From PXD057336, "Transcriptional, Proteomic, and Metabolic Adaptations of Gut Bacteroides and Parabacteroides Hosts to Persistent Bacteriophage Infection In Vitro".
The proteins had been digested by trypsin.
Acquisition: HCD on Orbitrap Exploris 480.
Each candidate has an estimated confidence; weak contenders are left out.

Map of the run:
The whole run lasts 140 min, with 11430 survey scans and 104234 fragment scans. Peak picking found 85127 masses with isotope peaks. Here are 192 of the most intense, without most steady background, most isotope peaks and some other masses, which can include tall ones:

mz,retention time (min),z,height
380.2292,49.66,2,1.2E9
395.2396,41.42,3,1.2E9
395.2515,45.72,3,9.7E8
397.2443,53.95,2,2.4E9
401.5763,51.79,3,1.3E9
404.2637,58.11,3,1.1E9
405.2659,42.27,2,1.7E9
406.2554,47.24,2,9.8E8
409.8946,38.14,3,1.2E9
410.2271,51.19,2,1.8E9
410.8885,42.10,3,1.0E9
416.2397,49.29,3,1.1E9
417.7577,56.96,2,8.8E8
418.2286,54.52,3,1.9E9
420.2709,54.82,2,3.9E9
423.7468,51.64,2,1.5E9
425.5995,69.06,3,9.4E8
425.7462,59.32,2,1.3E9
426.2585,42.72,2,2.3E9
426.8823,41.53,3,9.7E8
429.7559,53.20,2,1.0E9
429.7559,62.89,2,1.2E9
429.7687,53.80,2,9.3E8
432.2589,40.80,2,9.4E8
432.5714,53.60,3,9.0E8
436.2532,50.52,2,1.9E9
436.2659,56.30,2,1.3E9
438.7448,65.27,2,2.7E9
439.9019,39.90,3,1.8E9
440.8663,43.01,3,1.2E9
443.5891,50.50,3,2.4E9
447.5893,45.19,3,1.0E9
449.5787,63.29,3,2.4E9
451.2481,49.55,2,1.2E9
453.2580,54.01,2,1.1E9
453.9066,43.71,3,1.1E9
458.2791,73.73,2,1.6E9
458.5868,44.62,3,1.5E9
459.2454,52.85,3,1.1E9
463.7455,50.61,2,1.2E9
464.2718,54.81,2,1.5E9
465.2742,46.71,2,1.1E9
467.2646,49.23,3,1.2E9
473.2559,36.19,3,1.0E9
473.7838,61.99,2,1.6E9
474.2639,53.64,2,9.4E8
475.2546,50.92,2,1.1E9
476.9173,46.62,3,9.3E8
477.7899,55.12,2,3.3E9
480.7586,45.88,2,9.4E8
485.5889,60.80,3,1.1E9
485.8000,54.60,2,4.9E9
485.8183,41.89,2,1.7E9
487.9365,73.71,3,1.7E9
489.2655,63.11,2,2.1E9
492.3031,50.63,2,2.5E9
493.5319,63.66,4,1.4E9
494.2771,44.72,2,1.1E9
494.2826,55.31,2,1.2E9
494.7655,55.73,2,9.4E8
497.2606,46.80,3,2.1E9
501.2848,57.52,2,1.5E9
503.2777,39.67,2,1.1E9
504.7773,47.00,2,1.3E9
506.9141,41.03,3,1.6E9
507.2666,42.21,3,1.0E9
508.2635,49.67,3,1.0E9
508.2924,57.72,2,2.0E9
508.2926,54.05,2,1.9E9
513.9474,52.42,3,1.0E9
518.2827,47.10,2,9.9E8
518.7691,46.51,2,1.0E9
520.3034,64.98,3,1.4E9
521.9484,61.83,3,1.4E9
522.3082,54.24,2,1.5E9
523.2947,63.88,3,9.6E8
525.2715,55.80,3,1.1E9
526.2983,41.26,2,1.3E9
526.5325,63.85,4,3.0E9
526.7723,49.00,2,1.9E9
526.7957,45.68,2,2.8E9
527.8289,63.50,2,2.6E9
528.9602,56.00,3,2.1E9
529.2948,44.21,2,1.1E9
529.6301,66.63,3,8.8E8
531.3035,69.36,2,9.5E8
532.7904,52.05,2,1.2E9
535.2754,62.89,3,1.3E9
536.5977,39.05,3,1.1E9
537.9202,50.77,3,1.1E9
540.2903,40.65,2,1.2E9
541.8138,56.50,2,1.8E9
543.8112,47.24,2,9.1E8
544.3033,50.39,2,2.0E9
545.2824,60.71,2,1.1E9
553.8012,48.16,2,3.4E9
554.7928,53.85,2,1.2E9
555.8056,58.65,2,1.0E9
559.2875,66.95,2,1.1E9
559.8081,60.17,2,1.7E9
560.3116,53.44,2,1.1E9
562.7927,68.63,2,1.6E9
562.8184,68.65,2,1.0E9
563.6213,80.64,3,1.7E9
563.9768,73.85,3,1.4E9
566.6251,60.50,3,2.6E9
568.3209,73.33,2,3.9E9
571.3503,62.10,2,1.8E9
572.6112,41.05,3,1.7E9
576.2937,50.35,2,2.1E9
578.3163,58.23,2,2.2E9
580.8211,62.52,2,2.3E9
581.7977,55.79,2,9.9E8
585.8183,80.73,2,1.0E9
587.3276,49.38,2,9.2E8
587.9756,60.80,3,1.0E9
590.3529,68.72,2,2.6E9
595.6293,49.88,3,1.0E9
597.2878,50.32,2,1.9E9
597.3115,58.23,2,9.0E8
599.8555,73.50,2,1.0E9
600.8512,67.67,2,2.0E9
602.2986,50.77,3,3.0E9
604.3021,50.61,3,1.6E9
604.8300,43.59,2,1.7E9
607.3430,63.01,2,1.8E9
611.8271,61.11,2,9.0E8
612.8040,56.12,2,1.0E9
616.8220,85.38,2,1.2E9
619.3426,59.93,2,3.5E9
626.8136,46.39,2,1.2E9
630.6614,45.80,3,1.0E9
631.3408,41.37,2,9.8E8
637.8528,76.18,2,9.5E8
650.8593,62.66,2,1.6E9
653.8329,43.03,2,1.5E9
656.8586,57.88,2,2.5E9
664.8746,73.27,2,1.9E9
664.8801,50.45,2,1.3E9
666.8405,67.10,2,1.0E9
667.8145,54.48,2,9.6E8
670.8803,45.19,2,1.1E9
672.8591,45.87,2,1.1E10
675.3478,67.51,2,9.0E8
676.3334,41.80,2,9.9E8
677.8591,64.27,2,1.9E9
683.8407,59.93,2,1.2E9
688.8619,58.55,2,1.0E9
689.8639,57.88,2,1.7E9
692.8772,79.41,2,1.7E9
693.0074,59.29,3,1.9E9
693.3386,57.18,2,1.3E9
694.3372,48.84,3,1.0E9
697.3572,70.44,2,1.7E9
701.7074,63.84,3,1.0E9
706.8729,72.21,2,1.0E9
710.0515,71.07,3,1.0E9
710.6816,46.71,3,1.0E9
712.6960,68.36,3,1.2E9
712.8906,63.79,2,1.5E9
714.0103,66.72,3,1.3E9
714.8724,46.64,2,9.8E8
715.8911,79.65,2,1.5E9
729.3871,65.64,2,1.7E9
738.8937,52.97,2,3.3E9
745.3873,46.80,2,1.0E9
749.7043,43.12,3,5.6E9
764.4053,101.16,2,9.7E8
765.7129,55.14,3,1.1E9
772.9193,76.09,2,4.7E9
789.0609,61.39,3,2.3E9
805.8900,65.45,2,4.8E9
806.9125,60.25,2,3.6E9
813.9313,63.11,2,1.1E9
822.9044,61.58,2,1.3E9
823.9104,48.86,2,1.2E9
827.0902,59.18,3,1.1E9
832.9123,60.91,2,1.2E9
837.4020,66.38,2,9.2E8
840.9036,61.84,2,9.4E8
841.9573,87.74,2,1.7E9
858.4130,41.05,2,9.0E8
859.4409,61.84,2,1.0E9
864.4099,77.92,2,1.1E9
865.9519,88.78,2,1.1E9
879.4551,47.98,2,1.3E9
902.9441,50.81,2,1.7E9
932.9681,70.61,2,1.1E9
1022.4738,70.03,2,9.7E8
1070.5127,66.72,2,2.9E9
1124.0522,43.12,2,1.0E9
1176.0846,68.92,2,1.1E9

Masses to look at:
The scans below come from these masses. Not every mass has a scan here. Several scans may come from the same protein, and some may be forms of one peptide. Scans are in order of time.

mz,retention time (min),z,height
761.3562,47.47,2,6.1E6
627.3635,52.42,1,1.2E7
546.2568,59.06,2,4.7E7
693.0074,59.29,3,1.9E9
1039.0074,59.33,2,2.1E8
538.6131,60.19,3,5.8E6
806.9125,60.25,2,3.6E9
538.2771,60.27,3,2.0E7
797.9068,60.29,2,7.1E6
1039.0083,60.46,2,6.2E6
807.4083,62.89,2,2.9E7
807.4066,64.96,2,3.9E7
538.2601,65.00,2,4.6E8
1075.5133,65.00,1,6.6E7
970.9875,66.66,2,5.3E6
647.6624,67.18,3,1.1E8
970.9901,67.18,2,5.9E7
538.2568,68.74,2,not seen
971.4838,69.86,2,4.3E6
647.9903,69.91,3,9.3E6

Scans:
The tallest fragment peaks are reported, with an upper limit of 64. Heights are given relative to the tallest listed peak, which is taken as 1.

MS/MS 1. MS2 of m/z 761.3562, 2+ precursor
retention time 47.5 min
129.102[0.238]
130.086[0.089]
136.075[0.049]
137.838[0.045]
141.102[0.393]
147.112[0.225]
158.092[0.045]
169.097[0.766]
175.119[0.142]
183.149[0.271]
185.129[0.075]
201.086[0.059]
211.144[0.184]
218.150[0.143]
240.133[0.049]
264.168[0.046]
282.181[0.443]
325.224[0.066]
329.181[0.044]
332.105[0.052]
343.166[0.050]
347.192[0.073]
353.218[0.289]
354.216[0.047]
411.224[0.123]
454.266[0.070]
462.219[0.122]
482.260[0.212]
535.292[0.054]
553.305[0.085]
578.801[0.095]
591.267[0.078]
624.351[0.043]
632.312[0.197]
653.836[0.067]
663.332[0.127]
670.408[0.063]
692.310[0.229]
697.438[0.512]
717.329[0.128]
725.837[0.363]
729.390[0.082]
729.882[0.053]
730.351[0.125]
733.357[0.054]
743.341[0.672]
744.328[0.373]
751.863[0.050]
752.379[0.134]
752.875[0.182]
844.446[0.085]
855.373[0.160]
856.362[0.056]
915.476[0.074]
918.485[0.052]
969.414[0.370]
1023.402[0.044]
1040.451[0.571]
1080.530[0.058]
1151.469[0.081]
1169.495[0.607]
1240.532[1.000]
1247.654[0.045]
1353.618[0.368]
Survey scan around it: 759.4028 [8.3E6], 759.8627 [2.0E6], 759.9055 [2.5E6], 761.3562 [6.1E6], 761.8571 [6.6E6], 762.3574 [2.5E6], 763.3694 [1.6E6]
Putative IDs:
1. APIAEANYTEDEAK [near certain]
Peak labels: 147.112 is y1 +K, 218.150 is y2 +A, 347.192 is y3 +E, 462.219 is y4 +D, 591.267 is y5 +E, 692.310 is y6 +T, 855.373 is y7 +Y, 969.414 is y8 +N, 1040.451 is y9 +A, 1169.495 is y10 +E, 1240.532 is y11 +A, 1353.618 is y12 +I, 725.837 is y13^2 +P, 169.097 is b2 +AP, 282.181 is b3 +I, 353.218 is b4 +A, 482.260 is b5 +E, 129.102 is y1-18, 130.086 is y1-17, 329.181 is y3-18, 717.329 is y13-17^2, 264.168 is b3-18, 535.292 is b6-18, 141.102 is a2, 325.224 is a4, 454.266 is a5, 183.149 is PI-28 internal, 185.129 is IA internal, 201.086 is AE internal, 211.144 is PI internal, 411.224 is PIAE internal, 136.075 is immonium Y

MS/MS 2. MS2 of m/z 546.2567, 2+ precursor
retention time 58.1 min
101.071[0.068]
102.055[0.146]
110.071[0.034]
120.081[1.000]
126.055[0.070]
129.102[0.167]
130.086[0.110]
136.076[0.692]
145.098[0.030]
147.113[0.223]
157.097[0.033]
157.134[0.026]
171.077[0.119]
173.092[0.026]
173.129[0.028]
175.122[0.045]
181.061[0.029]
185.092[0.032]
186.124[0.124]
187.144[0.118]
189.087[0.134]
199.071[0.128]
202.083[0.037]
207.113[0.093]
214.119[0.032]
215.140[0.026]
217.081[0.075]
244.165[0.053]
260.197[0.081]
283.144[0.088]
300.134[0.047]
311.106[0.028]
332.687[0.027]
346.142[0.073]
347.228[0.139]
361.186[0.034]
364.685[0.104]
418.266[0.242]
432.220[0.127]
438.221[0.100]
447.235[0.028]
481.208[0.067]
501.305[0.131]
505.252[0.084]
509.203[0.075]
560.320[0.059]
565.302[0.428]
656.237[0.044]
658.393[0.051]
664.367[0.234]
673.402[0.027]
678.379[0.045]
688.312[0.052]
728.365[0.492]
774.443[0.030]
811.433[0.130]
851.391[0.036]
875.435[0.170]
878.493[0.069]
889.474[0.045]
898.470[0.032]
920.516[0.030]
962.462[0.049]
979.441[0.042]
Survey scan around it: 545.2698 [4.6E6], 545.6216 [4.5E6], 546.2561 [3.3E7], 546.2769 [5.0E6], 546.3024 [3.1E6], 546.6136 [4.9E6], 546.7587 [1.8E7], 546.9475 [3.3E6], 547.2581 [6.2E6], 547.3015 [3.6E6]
Putative IDs:
1. ESFYM(+15.99)ASLK [near certain]
Peak labels: 147.113 is y1 +K, 260.197 is y2 +L, 347.228 is y3 +S, 418.266 is y4 +A, 565.302 is y5 +M(+15.99), 728.365 is y6 +Y, 364.685 is y6^2, 875.435 is y7 +F, 438.221 is y7^2, 962.462 is y8 +S, 217.081 is b2 +ES, 129.102 is y1-18, 130.086 is y1-17, 501.305 is y5-64, 664.367 is y6-64, 332.687 is y6-64^2, 811.433 is y7-64, 898.470 is y8-64, 199.071 is b2-18, 346.142 is b3-18, 509.203 is b4-18, 656.237 is b5-18, 102.055 is a1, 189.087 is a2, 311.106 is YM(+15.99) internal, 120.081 is immonium F, 136.076 is immonium Y
Apparently also in the isolation window: KLSDDEYQIIAGER, charge 3, m/z 546.28; its peaks: 432.220 is y4, 658.393 is y6, 688.312 is b6, 979.441 is b8

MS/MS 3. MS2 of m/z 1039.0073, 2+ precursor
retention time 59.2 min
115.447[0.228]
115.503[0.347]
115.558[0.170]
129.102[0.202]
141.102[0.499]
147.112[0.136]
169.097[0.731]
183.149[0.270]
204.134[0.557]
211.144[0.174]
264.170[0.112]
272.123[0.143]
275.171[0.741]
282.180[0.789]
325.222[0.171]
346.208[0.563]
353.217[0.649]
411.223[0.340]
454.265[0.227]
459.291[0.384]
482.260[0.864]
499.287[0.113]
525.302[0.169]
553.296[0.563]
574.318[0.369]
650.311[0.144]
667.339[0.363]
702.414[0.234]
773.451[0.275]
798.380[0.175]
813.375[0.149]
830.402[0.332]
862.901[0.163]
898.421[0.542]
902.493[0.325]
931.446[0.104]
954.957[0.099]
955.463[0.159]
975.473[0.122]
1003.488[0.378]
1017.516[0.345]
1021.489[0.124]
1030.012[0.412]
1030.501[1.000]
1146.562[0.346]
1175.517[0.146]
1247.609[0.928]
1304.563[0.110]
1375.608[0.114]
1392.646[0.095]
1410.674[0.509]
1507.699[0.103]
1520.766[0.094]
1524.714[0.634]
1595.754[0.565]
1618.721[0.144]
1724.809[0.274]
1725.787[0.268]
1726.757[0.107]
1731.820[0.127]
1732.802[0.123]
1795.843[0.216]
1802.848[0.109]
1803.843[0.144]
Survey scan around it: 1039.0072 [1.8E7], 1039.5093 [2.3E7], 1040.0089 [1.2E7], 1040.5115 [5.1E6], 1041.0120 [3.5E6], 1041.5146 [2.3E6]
Relative to scan 1, this peptide measures about 555.30 Da heavier. The peaks in common include that scan's b2, b3, b4, b5 and y1. Moved by the same mass: that scan's y2 to 773.451 (y8 here), y3 to 902.493 (y9 here), y4 to 1017.516 (y10 here), y5 to 1146.562 (y11 here), y6 to 1247.609 (y12 here).
Putative IDs:
1. APIAEANYTEDEAKDLAAGK [near certain]
Peak labels: 147.112 is y1 +K, 204.134 is y2 +G, 275.171 is y3 +A, 346.208 is y4 +A, 459.291 is y5 +L, 574.318 is y6 +D, 702.414 is y7 +K, 773.451 is y8 +A, 902.493 is y9 +E, 1017.516 is y10 +D, 1146.562 is y11 +E, 1247.609 is y12 +T, 1410.674 is y13 +Y, 1524.714 is y14 +N, 1595.754 is y15 +A, 798.380 is y15^2, 1724.809 is y16 +E, 862.901 is y16^2, 1795.843 is y17 +A, 898.421 is y17^2, 954.957 is y18^2 +I, 1003.488 is y19^2 +P, 169.097 is b2 +AP, 282.180 is b3 +I, 353.217 is b4 +A, 482.260 is b5 +E, 553.296 is b6 +A, 667.339 is b7 +N, 830.402 is b8 +Y, 931.446 is b9 +T, 1175.517 is b11 +ED, 1304.563 is b12 +E, 1375.608 is b13 +A, 1618.721 is b15 +KD, 1802.848 is b17 +LA, 129.102 is y1-18, 1507.699 is y14-17, 264.170 is b3-18, 650.311 is b7-17, 813.375 is b8-17, 141.102 is a2, 325.222 is a4, 454.265 is a5, 525.302 is a6, 1030.501 is p-17^2, 183.149 is PI-28 internal, 211.144 is PI internal, 272.123 is AEA internal, 411.223 is PIAE internal, 955.463 is y18^2 13C, 1803.843 is b17 13C

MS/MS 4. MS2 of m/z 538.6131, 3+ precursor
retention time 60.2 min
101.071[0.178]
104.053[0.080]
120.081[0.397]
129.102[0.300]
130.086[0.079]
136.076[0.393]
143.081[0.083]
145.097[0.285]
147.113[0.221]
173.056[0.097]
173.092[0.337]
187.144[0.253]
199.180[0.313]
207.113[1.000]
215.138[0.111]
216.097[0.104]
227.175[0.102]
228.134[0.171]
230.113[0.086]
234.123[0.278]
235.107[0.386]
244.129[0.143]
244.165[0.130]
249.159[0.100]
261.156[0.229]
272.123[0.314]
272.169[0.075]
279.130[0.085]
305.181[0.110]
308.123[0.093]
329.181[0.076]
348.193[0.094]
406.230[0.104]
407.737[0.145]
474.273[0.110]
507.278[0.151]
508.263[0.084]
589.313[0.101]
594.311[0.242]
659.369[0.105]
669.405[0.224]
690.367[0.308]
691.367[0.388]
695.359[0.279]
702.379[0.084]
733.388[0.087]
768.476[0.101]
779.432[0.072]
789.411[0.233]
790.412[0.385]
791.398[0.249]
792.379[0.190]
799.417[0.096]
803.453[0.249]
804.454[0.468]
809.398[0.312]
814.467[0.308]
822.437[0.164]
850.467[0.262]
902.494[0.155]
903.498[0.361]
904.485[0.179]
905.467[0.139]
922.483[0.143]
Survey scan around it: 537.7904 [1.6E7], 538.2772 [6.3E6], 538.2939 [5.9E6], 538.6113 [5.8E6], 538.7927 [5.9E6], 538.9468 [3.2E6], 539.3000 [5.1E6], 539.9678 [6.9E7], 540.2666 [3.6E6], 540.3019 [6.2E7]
Putative IDs:
1. SFLNTQLNTSTTGTK picked at isotope +1 [near certain]
Peak labels: 147.113 is y1 +K, 305.181 is y3 +GT, 406.230 is y4 +T, 507.278 is y5 +T, 594.311 is y6 +S, 695.359 is y7 +T, 809.398 is y8 +N, 922.483 is y9 +L, 235.107 is b2 +SF, 348.193 is b3 +L, 129.102 is y1-18, 130.086 is y1-17, 791.398 is y8-18, 792.379 is y8-17, 904.485 is y9-18, 905.467 is y9-17, 207.113 is a2, 329.181 is LNT internal, 101.071 is immonium Q, 120.081 is immonium F

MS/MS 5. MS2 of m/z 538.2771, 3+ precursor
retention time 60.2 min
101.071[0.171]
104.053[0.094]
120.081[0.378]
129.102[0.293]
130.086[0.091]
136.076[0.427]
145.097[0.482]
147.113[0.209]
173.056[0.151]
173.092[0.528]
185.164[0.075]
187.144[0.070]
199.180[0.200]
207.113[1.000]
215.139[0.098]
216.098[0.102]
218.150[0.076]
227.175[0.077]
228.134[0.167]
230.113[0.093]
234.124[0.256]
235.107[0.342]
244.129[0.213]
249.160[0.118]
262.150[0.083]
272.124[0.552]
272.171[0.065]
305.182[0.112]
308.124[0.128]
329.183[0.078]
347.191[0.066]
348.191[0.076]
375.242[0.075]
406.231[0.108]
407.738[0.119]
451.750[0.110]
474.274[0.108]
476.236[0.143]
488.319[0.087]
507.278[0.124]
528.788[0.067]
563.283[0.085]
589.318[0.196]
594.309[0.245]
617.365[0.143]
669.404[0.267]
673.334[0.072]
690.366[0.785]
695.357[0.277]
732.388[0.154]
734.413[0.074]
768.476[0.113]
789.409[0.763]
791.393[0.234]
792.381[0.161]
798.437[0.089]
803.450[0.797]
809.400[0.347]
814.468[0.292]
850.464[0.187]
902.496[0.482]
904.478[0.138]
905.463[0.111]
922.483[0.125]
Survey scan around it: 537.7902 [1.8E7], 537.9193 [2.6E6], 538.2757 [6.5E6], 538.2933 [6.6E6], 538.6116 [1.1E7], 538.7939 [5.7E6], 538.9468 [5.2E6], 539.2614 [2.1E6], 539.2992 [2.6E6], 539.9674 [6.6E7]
Putative IDs:
1. SFLNTQLNTSTTGTK [near certain]
Peak labels: 147.113 is y1 +K, 305.182 is y3 +GT, 406.231 is y4 +T, 507.278 is y5 +T, 594.309 is y6 +S, 695.357 is y7 +T, 809.400 is y8 +N, 922.483 is y9 +L, 235.107 is b2 +SF, 348.191 is b3 +L, 563.283 is b5 +NT, 129.102 is y1-18, 130.086 is y1-17, 791.393 is y8-18, 792.381 is y8-17, 904.478 is y9-18, 905.463 is y9-17, 673.334 is b6-18, 207.113 is a2, 329.183 is LNT internal, 101.071 is immonium Q, 120.081 is immonium F

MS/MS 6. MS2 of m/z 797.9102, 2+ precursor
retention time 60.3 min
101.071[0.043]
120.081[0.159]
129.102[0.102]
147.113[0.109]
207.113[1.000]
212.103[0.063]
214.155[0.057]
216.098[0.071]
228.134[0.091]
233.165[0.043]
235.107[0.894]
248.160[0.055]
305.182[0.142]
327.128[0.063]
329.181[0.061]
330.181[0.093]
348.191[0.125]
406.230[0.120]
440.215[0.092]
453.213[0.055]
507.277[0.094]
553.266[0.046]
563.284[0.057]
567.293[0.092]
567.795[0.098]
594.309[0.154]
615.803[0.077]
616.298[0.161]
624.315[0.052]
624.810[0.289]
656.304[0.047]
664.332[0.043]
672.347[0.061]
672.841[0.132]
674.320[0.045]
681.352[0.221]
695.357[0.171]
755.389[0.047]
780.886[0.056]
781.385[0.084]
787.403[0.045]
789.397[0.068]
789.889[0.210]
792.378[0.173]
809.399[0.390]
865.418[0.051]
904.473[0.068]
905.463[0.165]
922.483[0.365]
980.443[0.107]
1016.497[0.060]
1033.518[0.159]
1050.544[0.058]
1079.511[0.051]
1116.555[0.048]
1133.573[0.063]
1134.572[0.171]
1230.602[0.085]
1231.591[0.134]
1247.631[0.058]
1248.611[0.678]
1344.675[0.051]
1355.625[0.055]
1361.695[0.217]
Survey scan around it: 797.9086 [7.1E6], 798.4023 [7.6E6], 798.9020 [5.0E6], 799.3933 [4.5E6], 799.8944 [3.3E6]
Compared with scan 5, the neutral mass is about 18.00 Da lighter. The peaks in common include that scan's y1, y3, y4, y5, y6, y7, y8 and y9.
Putative IDs:
1. SFLNT(-18.01)QLNTSTTGTK [very likely]
Peak labels: 147.113 is y1 +K, 248.160 is y2 +T, 305.182 is y3 +G, 406.230 is y4 +T, 507.277 is y5 +T, 594.309 is y6 +S, 695.357 is y7 +T, 809.399 is y8 +N, 922.483 is y9 +L, 1050.544 is y10 +Q, 1133.573 is y11 +T(-18.01), 567.293 is y11^2, 1247.631 is y12 +N, 624.315 is y12^2, 235.107 is b2 +SF, 348.191 is b3 +L, 129.102 is y1-18, 792.378 is y8-17, 904.473 is y9-18, 905.463 is y9-17, 1033.518 is y10-17, 1116.555 is y11-17, 1230.602 is y12-17, 615.803 is y12-17^2, 672.347 is y13-17^2, 330.181 is b3-18, 656.304 is b6-17, 207.113 is a2, 789.397 is p-17^2, 212.103 is T(-18.01)Q internal, 216.098 is NT internal, 228.134 is LN internal, 329.181 is LNT internal, 101.071 is immonium Q, 120.081 is immonium F, 567.795 is y11^2 13C

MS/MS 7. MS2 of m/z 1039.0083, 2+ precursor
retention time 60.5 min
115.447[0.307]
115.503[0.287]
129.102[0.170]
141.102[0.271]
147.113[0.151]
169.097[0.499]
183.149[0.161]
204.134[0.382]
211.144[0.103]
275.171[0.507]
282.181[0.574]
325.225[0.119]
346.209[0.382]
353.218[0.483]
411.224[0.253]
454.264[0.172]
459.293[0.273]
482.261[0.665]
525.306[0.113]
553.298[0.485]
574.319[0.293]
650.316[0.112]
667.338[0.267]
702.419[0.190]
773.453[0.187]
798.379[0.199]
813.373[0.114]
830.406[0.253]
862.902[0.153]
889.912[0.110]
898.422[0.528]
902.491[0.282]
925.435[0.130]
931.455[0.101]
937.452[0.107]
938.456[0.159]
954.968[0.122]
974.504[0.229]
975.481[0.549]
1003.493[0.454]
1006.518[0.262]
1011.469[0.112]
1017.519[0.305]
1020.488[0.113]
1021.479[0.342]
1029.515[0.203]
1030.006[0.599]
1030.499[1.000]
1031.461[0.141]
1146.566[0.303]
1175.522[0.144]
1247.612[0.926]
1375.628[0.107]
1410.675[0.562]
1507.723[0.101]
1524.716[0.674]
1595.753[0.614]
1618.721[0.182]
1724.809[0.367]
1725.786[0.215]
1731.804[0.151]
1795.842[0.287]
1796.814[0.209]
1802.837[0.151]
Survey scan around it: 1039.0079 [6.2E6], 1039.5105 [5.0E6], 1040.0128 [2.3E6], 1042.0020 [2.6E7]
Same precursor as scan 3. Recurring here: scan 3's y15, y15^2, y16, y16^2, y17, y17^2, y18^2 and y19^2.
Putative IDs:
1. APIAEANYTEDEAKDLAAGK [near certain]
Peak labels: 147.113 is y1 +K, 204.134 is y2 +G, 275.171 is y3 +A, 346.209 is y4 +A, 459.293 is y5 +L, 574.319 is y6 +D, 702.419 is y7 +K, 773.453 is y8 +A, 902.491 is y9 +E, 1017.519 is y10 +D, 1146.566 is y11 +E, 1247.612 is y12 +T, 1410.675 is y13 +Y, 1524.716 is y14 +N, 1595.753 is y15 +A, 798.379 is y15^2, 1724.809 is y16 +E, 862.902 is y16^2, 1795.842 is y17 +A, 898.422 is y17^2, 954.968 is y18^2 +I, 1003.493 is y19^2 +P, 169.097 is b2 +AP, 282.181 is b3 +I, 353.218 is b4 +A, 482.261 is b5 +E, 553.298 is b6 +A, 667.338 is b7 +N, 830.406 is b8 +Y, 931.455 is b9 +T, 1175.522 is b11 +ED, 1618.721 is b15, 1731.804 is b16 +L, 1802.837 is b17 +A, 937.452 is b18^2 +A, 129.102 is y1-18, 889.912 is y17-17^2, 650.316 is b7-17, 813.373 is b8-17, 141.102 is a2, 325.225 is a4, 454.264 is a5, 525.306 is a6, 1030.006 is p-18^2, 1030.499 is p-17^2, 183.149 is PI-28 internal, 211.144 is PI internal, 411.224 is PIAE internal

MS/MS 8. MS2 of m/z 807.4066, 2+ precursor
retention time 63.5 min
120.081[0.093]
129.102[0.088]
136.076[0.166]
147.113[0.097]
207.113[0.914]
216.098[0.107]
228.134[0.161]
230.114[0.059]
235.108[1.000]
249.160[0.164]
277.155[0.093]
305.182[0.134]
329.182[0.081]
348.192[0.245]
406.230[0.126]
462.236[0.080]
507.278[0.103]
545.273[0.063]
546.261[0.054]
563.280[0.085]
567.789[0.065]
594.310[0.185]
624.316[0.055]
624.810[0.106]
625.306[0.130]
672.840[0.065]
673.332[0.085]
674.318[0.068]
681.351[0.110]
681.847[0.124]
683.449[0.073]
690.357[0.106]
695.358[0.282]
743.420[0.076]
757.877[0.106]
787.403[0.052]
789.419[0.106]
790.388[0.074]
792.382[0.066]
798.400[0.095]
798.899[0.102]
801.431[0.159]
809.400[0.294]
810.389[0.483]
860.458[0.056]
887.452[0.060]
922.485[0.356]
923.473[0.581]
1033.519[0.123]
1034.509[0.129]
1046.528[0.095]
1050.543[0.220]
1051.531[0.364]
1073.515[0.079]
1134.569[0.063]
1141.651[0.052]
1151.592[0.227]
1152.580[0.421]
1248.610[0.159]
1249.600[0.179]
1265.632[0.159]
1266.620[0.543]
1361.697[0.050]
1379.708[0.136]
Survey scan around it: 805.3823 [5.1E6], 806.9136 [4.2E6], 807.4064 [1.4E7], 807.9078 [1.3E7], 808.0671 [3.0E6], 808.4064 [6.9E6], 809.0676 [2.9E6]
Compared with scan 5, this peptide measures about 0.99 Da heavier. Shared peaks include that scan's b3, b5, y1, y3, y4, y5, y6 and y7. Moved by the same mass: that scan's y8 to 810.389, y9 to 923.473.
Putative IDs:
1. SFLNTQLN(+0.98)TSTTGTK [very likely]
Peak labels: 147.113 is y1 +K, 305.182 is y3 +GT, 406.230 is y4 +T, 507.278 is y5 +T, 594.310 is y6 +S, 695.358 is y7 +T, 810.389 is y8 +N(+0.98), 923.473 is y9 +L, 1051.531 is y10 +Q, 1152.580 is y11 +T, 1266.620 is y12 +N, 1379.708 is y13 +L, 690.357 is y13^2, 235.108 is b2 +SF, 348.192 is b3 +L, 462.236 is b4 +N, 563.280 is b5 +T, 129.102 is y1-18, 792.382 is y8-18, 1033.519 is y10-18, 1034.509 is y10-17, 1134.569 is y11-18, 567.789 is y11-18^2, 1248.610 is y12-18, 1249.600 is y12-17, 624.810 is y12-18^2, 625.306 is y12-17^2, 1361.697 is y13-18, 681.351 is y13-18^2, 681.847 is y13-17^2, 545.273 is b5-18, 546.261 is b5-17, 673.332 is b6-18, 674.318 is b6-17, 787.403 is b7-17, 207.113 is a2, 798.400 is p-18^2, 798.899 is p-17^2, 216.098 is NT internal, 228.134 is LN internal, 230.114 is TQ internal, 329.182 is LNT internal, 120.081 is immonium F

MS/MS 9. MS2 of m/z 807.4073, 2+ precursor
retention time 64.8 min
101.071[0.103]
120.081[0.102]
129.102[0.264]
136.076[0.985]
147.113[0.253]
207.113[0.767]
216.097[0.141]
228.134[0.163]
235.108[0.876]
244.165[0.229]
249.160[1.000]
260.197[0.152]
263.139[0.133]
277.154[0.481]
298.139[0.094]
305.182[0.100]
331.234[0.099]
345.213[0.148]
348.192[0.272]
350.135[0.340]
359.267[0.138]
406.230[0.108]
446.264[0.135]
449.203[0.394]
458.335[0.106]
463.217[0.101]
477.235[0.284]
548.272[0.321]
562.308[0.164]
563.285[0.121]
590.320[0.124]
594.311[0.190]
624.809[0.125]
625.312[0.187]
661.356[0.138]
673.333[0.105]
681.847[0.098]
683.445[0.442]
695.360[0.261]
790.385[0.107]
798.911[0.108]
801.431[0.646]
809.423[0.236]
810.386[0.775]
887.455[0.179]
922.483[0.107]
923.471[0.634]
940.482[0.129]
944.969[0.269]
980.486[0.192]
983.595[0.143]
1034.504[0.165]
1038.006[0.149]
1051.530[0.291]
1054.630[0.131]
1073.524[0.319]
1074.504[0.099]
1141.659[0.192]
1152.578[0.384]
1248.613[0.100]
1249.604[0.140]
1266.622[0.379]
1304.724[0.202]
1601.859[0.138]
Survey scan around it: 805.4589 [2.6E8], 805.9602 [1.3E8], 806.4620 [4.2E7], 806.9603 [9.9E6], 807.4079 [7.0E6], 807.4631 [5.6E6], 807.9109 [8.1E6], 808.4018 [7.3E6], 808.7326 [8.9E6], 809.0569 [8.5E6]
Same precursor as scan 8. The peaks in common include scan 8's y4, y6, y7, y8, y9, y10, y11 and y12.
Putative IDs:
1. SFLNTQLN(+0.98)TSTTGTK [near certain]
Peak labels: 147.113 is y1 +K, 305.182 is y3 +GT, 406.230 is y4 +T, 594.311 is y6 +ST, 695.360 is y7 +T, 810.386 is y8 +N(+0.98), 923.471 is y9 +L, 1051.530 is y10 +Q, 1152.578 is y11 +T, 1266.622 is y12 +N, 235.108 is b2 +SF, 348.192 is b3 +L, 563.285 is b5 +NT, 129.102 is y1-18, 1034.504 is y10-17, 1248.613 is y12-18, 1249.604 is y12-17, 624.809 is y12-18^2, 681.847 is y13-17^2, 673.333 is b6-18, 207.113 is a2, 101.071 is immonium Q, 120.081 is immonium F, 625.312 is y12-18^2 13C

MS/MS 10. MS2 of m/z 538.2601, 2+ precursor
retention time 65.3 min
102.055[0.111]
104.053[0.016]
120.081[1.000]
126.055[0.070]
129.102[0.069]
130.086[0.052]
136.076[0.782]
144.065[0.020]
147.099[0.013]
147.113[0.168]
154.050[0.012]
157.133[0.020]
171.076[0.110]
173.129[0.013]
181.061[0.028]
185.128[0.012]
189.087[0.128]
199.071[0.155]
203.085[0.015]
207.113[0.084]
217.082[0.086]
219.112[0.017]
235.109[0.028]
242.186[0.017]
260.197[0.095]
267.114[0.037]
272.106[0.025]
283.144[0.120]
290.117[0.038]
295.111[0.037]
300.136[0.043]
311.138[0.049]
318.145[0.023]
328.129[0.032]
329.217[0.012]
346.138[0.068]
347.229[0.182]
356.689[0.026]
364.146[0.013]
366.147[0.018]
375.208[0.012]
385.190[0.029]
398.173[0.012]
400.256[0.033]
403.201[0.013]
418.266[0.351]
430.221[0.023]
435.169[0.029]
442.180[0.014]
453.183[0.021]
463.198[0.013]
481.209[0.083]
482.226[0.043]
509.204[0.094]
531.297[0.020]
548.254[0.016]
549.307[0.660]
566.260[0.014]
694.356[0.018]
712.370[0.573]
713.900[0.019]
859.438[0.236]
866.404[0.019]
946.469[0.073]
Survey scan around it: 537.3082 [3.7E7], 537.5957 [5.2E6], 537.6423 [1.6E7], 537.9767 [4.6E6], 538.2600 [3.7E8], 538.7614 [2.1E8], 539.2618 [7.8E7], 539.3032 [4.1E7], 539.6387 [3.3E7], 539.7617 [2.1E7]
Relative to scan 2, the neutral mass is about 15.99 Da lighter. Recurring here: that scan's b2, y1, y2, y3 and y4. Shifted by that mass, divided by the ion's charge: scan 2's y5 to 549.307, y6 to 712.370, y6^2 to 356.689, y7 to 859.438, y7^2 to 430.221.
Putative IDs:
1. ESFYMASLK [near certain]
Peak labels: 147.113 is y1 +K, 260.197 is y2 +L, 347.229 is y3 +S, 418.266 is y4 +A, 549.307 is y5 +M, 712.370 is y6 +Y, 356.689 is y6^2, 859.438 is y7 +F, 430.221 is y7^2, 946.469 is y8 +S, 217.082 is b2 +ES, 364.146 is b3 +F, 129.102 is y1-18, 130.086 is y1-17, 242.186 is y2-18, 329.217 is y3-18, 400.256 is y4-18, 531.297 is y5-18, 694.356 is y6-18, 199.071 is b2-18, 346.138 is b3-18, 509.204 is b4-18, 102.055 is a1, 189.087 is a2, 203.085 is MA internal, 207.113 is SF-28 internal, 235.109 is SF internal, 267.114 is YM-28 internal, 272.106 is MAS-18 internal, 283.144 is FY-28 internal, 290.117 is MAS internal, 295.111 is YM internal, 311.138 is FY internal, 366.147 is YMA internal, 398.173 is SFY internal, 403.201 is MASL internal, 442.180 is FYM internal, 453.183 is YMAS internal, 104.053 is immonium M, 120.081 is immonium F, 136.076 is immonium Y

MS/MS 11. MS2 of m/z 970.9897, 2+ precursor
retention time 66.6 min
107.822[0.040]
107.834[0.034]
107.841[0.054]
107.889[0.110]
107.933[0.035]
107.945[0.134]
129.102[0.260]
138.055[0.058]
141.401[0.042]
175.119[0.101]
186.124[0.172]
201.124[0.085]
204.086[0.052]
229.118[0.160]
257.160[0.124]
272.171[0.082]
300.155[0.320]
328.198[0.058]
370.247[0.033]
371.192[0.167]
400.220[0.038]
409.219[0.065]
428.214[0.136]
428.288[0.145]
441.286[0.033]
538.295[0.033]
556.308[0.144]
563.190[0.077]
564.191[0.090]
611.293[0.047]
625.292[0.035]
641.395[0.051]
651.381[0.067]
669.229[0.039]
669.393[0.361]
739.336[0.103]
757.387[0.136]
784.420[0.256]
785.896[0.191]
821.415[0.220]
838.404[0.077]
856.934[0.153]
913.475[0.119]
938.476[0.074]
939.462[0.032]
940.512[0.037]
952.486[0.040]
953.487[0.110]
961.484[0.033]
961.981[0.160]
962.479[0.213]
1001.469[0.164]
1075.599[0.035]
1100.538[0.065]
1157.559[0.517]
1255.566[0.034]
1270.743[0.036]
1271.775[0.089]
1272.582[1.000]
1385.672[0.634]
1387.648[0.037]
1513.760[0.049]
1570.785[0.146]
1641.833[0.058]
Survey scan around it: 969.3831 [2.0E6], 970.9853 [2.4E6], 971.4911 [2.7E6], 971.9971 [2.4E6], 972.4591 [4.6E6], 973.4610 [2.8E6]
Putative IDs:
1. DLAAGKIDGVYVNSEYAR [near certain]
Peak labels: 175.119 is y1 +R, 409.219 is y3 +YA, 625.292 is y5 +SE, 739.336 is y6 +N, 838.404 is y7 +V, 1001.469 is y8 +Y, 1100.538 is y9 +V, 1157.559 is y10 +G, 1272.582 is y11 +D, 1385.672 is y12 +I, 1513.760 is y13 +K, 757.387 is y13^2, 1570.785 is y14 +G, 785.896 is y14^2, 1641.833 is y15 +A, 821.415 is y15^2, 856.934 is y16^2 +A, 913.475 is y17^2 +L, 229.118 is b2 +DL, 300.155 is b3 +A, 371.192 is b4 +A, 428.214 is b5 +G, 556.308 is b6 +K, 669.393 is b7 +I, 784.420 is b8 +D, 940.512 is b10 +GV, 1255.566 is y11-17, 538.295 is b6-18, 651.381 is b7-18, 201.124 is a2, 400.220 is a5, 641.395 is a7, 961.981 is p-18^2, 962.479 is p-17^2, 186.124 is GK internal, 257.160 is AGK internal, 328.198 is AAGK internal, 370.247 is AGKI internal

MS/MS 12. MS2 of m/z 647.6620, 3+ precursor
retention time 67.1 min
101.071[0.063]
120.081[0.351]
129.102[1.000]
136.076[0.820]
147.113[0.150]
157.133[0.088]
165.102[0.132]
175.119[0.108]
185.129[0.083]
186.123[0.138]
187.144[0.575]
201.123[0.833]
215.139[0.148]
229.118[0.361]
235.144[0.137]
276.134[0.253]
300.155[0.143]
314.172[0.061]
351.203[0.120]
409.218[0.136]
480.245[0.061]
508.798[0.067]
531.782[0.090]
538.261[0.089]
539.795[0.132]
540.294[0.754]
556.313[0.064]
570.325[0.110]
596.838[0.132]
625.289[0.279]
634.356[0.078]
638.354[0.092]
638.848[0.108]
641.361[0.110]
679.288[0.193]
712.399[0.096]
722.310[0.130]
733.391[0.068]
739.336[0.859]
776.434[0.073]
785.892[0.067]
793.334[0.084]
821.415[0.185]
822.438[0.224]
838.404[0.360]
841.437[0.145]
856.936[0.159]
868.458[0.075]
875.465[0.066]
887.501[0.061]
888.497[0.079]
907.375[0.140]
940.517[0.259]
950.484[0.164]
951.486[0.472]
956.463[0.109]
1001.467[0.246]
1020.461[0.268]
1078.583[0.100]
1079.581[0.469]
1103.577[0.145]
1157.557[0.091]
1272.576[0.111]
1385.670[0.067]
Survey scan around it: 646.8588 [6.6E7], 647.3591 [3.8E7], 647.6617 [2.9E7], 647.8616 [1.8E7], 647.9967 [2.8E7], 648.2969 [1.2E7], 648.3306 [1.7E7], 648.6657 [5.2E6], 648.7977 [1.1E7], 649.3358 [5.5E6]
The same neutral mass as scan 11, in a different charge state and at about the same time. The peaks in common include that scan's y7, y8, y10, y11, y12, y14^2, y15^2 and y16^2.
Putative IDs:
1. DLAAGKIDGVYVNSEYAR [near certain]
Peak labels: 175.119 is y1 +R, 409.218 is y3 +YA, 538.261 is y4 +E, 625.289 is y5 +S, 739.336 is y6 +N, 838.404 is y7 +V, 1001.467 is y8 +Y, 1157.557 is y10 +GV, 1272.576 is y11 +D, 1385.670 is y12 +I, 785.892 is y14^2 +GK, 821.415 is y15^2 +A, 856.936 is y16^2 +A, 229.118 is b2 +DL, 300.155 is b3 +A, 556.313 is b6 +AGK, 841.437 is b9 +IDG, 940.517 is b10 +V, 1103.577 is b11 +Y, 722.310 is y6-17, 201.123 is a2, 157.133 is LA-28 internal, 185.129 is LA internal, 186.123 is GK internal, 136.076 is immonium Y
Apparently also in the isolation window: TLKEDILEGFK, charge 2, m/z 646.86; its peaks: 147.113 is y1, 215.139 is b2, 351.203 is y3, 480.245 is y4, 950.484 is y8, 1078.583 is y9

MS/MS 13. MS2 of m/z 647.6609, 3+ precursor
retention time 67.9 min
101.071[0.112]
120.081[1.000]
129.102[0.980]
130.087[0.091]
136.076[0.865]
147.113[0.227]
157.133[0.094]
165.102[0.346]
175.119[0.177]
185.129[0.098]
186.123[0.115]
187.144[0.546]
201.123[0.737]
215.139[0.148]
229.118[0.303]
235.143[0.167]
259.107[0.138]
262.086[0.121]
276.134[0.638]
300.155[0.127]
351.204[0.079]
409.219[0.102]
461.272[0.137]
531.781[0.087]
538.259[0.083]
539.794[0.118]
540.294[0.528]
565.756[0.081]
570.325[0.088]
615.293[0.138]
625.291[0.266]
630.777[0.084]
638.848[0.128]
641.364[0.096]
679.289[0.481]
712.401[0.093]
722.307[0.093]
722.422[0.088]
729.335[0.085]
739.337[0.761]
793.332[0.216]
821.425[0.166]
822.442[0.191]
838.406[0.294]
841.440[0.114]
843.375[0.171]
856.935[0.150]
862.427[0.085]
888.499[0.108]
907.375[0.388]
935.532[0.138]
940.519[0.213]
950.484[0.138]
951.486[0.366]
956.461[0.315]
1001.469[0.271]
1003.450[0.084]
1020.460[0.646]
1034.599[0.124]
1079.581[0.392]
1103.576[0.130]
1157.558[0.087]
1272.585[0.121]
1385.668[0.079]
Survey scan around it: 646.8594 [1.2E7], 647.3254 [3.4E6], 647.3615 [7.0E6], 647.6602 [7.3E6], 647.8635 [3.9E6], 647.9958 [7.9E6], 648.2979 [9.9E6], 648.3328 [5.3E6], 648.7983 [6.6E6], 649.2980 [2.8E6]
The same precursor as scan 12. The peaks in common include that scan's y5, y6, y7, y8, y10, y11, y12 and y16^2.
Putative IDs:
1. DLAAGKIDGVYVNSEYAR [near certain]
Peak labels: 175.119 is y1 +R, 409.219 is y3 +YA, 538.259 is y4 +E, 625.291 is y5 +S, 739.337 is y6 +N, 838.406 is y7 +V, 1001.469 is y8 +Y, 1157.558 is y10 +GV, 1272.585 is y11 +D, 1385.668 is y12 +I, 856.935 is y16^2, 229.118 is b2 +DL, 300.155 is b3 +A, 841.440 is b9, 1103.576 is b11 +VY, 722.307 is y6-17, 201.123 is a2, 136.076 is immonium Y
Apparently also in the isolation window: FQLNNPM(+15.99)MER, charge 2, m/z 648.30; its peaks: 276.134 is b2, 679.289 is y5, 793.332 is y6, 907.375 is y7, 1020.460 is y8

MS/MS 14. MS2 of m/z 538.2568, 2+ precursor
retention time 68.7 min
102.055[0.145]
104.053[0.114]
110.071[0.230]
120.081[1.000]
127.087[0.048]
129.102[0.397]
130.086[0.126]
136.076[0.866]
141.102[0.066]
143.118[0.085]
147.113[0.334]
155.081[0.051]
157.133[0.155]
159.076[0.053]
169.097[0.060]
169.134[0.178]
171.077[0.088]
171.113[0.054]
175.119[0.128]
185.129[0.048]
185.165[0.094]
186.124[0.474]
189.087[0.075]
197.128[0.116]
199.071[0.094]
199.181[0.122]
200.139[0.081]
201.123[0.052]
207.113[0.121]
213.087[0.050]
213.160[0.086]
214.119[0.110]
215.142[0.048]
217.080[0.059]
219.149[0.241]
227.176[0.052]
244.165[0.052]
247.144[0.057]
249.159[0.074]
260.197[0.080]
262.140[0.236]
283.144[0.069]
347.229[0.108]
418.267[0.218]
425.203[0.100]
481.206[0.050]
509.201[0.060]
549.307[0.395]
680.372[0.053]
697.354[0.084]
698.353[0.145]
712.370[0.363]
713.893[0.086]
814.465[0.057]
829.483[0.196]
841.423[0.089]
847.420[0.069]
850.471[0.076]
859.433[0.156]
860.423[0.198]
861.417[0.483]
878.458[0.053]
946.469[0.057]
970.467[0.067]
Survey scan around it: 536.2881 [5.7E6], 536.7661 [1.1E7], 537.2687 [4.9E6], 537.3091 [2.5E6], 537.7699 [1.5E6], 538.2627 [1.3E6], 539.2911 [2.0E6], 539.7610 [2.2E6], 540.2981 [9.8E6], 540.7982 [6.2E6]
The same precursor as scan 10, but 3 min later. The peaks in common include that scan's y1, y2, y3, y4, y5, y6, y7 and y8.
Putative IDs:
1. ESFYMASLK [very likely]
Peak labels: 147.113 is y1 +K, 260.197 is y2 +L, 347.229 is y3 +S, 418.267 is y4 +A, 549.307 is y5 +M, 712.370 is y6 +Y, 859.433 is y7 +F, 946.469 is y8 +S, 217.080 is b2 +ES, 129.102 is y1-18, 130.086 is y1-17, 201.123 is y4-17^2, 841.423 is y7-18, 199.071 is b2-18, 509.201 is b4-18, 102.055 is a1, 189.087 is a2, 159.076 is AS internal, 104.053 is immonium M, 120.081 is immonium F, 136.076 is immonium Y

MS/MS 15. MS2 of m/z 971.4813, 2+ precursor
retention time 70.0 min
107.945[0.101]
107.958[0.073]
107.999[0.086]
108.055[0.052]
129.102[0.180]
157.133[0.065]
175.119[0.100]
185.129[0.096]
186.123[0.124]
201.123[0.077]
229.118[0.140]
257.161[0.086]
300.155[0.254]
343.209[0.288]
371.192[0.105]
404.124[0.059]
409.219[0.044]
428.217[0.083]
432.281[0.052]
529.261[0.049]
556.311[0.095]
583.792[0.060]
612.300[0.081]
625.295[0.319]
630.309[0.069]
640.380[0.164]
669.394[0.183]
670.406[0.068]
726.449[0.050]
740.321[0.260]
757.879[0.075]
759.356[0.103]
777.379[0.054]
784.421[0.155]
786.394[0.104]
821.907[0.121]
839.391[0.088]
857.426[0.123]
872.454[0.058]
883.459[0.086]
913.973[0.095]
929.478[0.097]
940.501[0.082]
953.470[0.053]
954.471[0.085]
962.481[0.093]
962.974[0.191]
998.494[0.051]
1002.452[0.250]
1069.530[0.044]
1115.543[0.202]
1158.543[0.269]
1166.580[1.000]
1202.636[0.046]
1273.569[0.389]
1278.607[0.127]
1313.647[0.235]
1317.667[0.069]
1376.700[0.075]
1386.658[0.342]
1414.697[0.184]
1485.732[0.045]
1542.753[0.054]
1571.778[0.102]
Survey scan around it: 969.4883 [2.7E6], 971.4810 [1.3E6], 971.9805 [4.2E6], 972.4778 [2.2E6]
Compared with scan 11, the neutral mass is about 0.98 Da heavier. Shared peaks include that scan's b4, b5, b6, b7, b8, y1, y3 and y5. Moved by the same mass: scan 11's y6 to 740.321, y7 to 839.391, y8 to 1002.452, y10 to 1158.543, y11 to 1273.569.
Putative IDs:
1. DLAAGKIDGVYVN(+0.98)SEYAR [near certain]
Peak labels: 175.119 is y1 +R, 409.219 is y3 +YA, 625.295 is y5 +SE, 740.321 is y6 +N(+0.98), 839.391 is y7 +V, 1002.452 is y8 +Y, 1158.543 is y10 +GV, 1273.569 is y11 +D, 1386.658 is y12 +I, 757.879 is y13^2 +K, 1571.778 is y14 +G, 786.394 is y14^2, 821.907 is y15^2 +A, 857.426 is y16^2 +A, 913.973 is y17^2 +L, 229.118 is b2 +DL, 300.155 is b3 +A, 371.192 is b4 +A, 428.217 is b5 +G, 556.311 is b6 +K, 669.394 is b7 +I, 784.421 is b8 +D, 1202.636 is b12, 1317.667 is b13 +N(+0.98), 777.379 is y14-18^2, 201.123 is a2, 962.481 is p-18^2, 962.974 is p-17^2, 157.133 is LA-28 internal, 185.129 is LA internal, 186.123 is GK internal, 257.161 is AGK internal

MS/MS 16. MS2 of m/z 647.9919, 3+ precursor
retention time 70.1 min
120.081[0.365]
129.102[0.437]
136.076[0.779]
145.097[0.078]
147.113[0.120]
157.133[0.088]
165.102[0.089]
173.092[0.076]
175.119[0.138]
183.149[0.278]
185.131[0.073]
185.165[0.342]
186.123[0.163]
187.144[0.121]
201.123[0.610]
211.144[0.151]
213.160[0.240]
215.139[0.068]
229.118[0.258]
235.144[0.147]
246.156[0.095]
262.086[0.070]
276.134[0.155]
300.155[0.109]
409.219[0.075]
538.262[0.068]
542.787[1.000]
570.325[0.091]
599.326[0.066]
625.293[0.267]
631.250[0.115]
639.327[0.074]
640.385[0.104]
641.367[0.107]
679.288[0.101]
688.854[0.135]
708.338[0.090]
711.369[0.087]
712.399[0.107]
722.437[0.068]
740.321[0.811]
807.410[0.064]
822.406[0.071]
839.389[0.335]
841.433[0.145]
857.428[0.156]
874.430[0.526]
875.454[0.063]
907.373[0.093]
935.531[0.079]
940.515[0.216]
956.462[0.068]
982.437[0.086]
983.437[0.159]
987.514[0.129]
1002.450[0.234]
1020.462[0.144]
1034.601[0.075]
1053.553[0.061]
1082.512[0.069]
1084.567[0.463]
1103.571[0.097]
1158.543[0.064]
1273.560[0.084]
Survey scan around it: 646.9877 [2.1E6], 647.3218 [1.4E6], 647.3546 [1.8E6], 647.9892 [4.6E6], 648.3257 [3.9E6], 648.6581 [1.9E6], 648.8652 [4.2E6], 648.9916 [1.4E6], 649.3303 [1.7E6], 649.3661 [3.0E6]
The same neutral mass as scan 15, in a different charge state and at about the same time. The peaks in common include that scan's y3, y5, y6, y7, y8, y10, y11 and y16^2.
Putative IDs:
1. DLAAGKIDGVYVN(+0.98)SEYAR [near certain]
Peak labels: 175.119 is y1 +R, 246.156 is y2 +A, 409.219 is y3 +Y, 538.262 is y4 +E, 625.293 is y5 +S, 740.321 is y6 +N(+0.98), 839.389 is y7 +V, 1002.450 is y8 +Y, 1158.543 is y10 +GV, 1273.560 is y11 +D, 857.428 is y16^2, 229.118 is b2 +DL, 300.155 is b3 +A, 841.433 is b9, 940.515 is b10 +V, 1103.571 is b11 +Y, 201.123 is a2, 136.076 is immonium Y

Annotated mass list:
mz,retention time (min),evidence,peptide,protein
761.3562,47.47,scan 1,APIAEANYTEDEAK,Cell surface protein (A0AAQ0LIL2)
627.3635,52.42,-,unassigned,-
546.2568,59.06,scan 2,ESFYM(+15.99)ASLK,Cell surface protein (A0AAQ0LIL2)
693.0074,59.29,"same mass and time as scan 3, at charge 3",APIAEANYTEDEAKDLAAGK,Cell surface protein (A0AAQ0LIL2)
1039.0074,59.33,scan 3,APIAEANYTEDEAKDLAAGK,Cell surface protein (A0AAQ0LIL2)
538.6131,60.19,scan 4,SFLNTQLNTSTTGTK picked at isotope +1,Cell surface protein (A0AAQ0LIL2)
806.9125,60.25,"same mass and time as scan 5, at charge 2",SFLNTQLNTSTTGTK,Cell surface protein (A0AAQ0LIL2)
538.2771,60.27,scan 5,SFLNTQLNTSTTGTK,Cell surface protein (A0AAQ0LIL2)
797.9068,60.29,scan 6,SFLNT(-18.01)QLNTSTTGTK,Cell surface protein (A0AAQ0LIL2)
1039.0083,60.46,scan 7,APIAEANYTEDEAKDLAAGK,Cell surface protein (A0AAQ0LIL2)
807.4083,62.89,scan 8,SFLNTQLN(+0.98)TSTTGTK,Cell surface protein (A0AAQ0LIL2)
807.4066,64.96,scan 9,SFLNTQLN(+0.98)TSTTGTK,Cell surface protein (A0AAQ0LIL2)
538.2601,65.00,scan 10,ESFYMASLK,Cell surface protein (A0AAQ0LIL2)
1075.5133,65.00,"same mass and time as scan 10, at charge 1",ESFYMASLK,Cell surface protein (A0AAQ0LIL2)
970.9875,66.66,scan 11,DLAAGKIDGVYVNSEYAR,Cell surface protein (A0AAQ0LIL2)
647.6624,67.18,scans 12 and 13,DLAAGKIDGVYVNSEYAR,Cell surface protein (A0AAQ0LIL2)
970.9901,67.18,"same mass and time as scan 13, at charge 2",DLAAGKIDGVYVNSEYAR,Cell surface protein (A0AAQ0LIL2)
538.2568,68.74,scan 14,ESFYMASLK,Cell surface protein (A0AAQ0LIL2)
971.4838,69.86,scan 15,DLAAGKIDGVYVN(+0.98)SEYAR,Cell surface protein (A0AAQ0LIL2)
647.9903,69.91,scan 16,DLAAGKIDGVYVN(+0.98)SEYAR,Cell surface protein (A0AAQ0LIL2)

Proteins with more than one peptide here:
- Scans 1, 2, 3, 4, 5, 6, 7, 8, 9, 10, 11, 12, 13, 14, 15 and 16: 5 peptides of Cell surface protein (DWX27_23740, A0AAQ0LIL2, Bacteroides intestinalis). These scans cover residues 296-351 of its 1050 residues.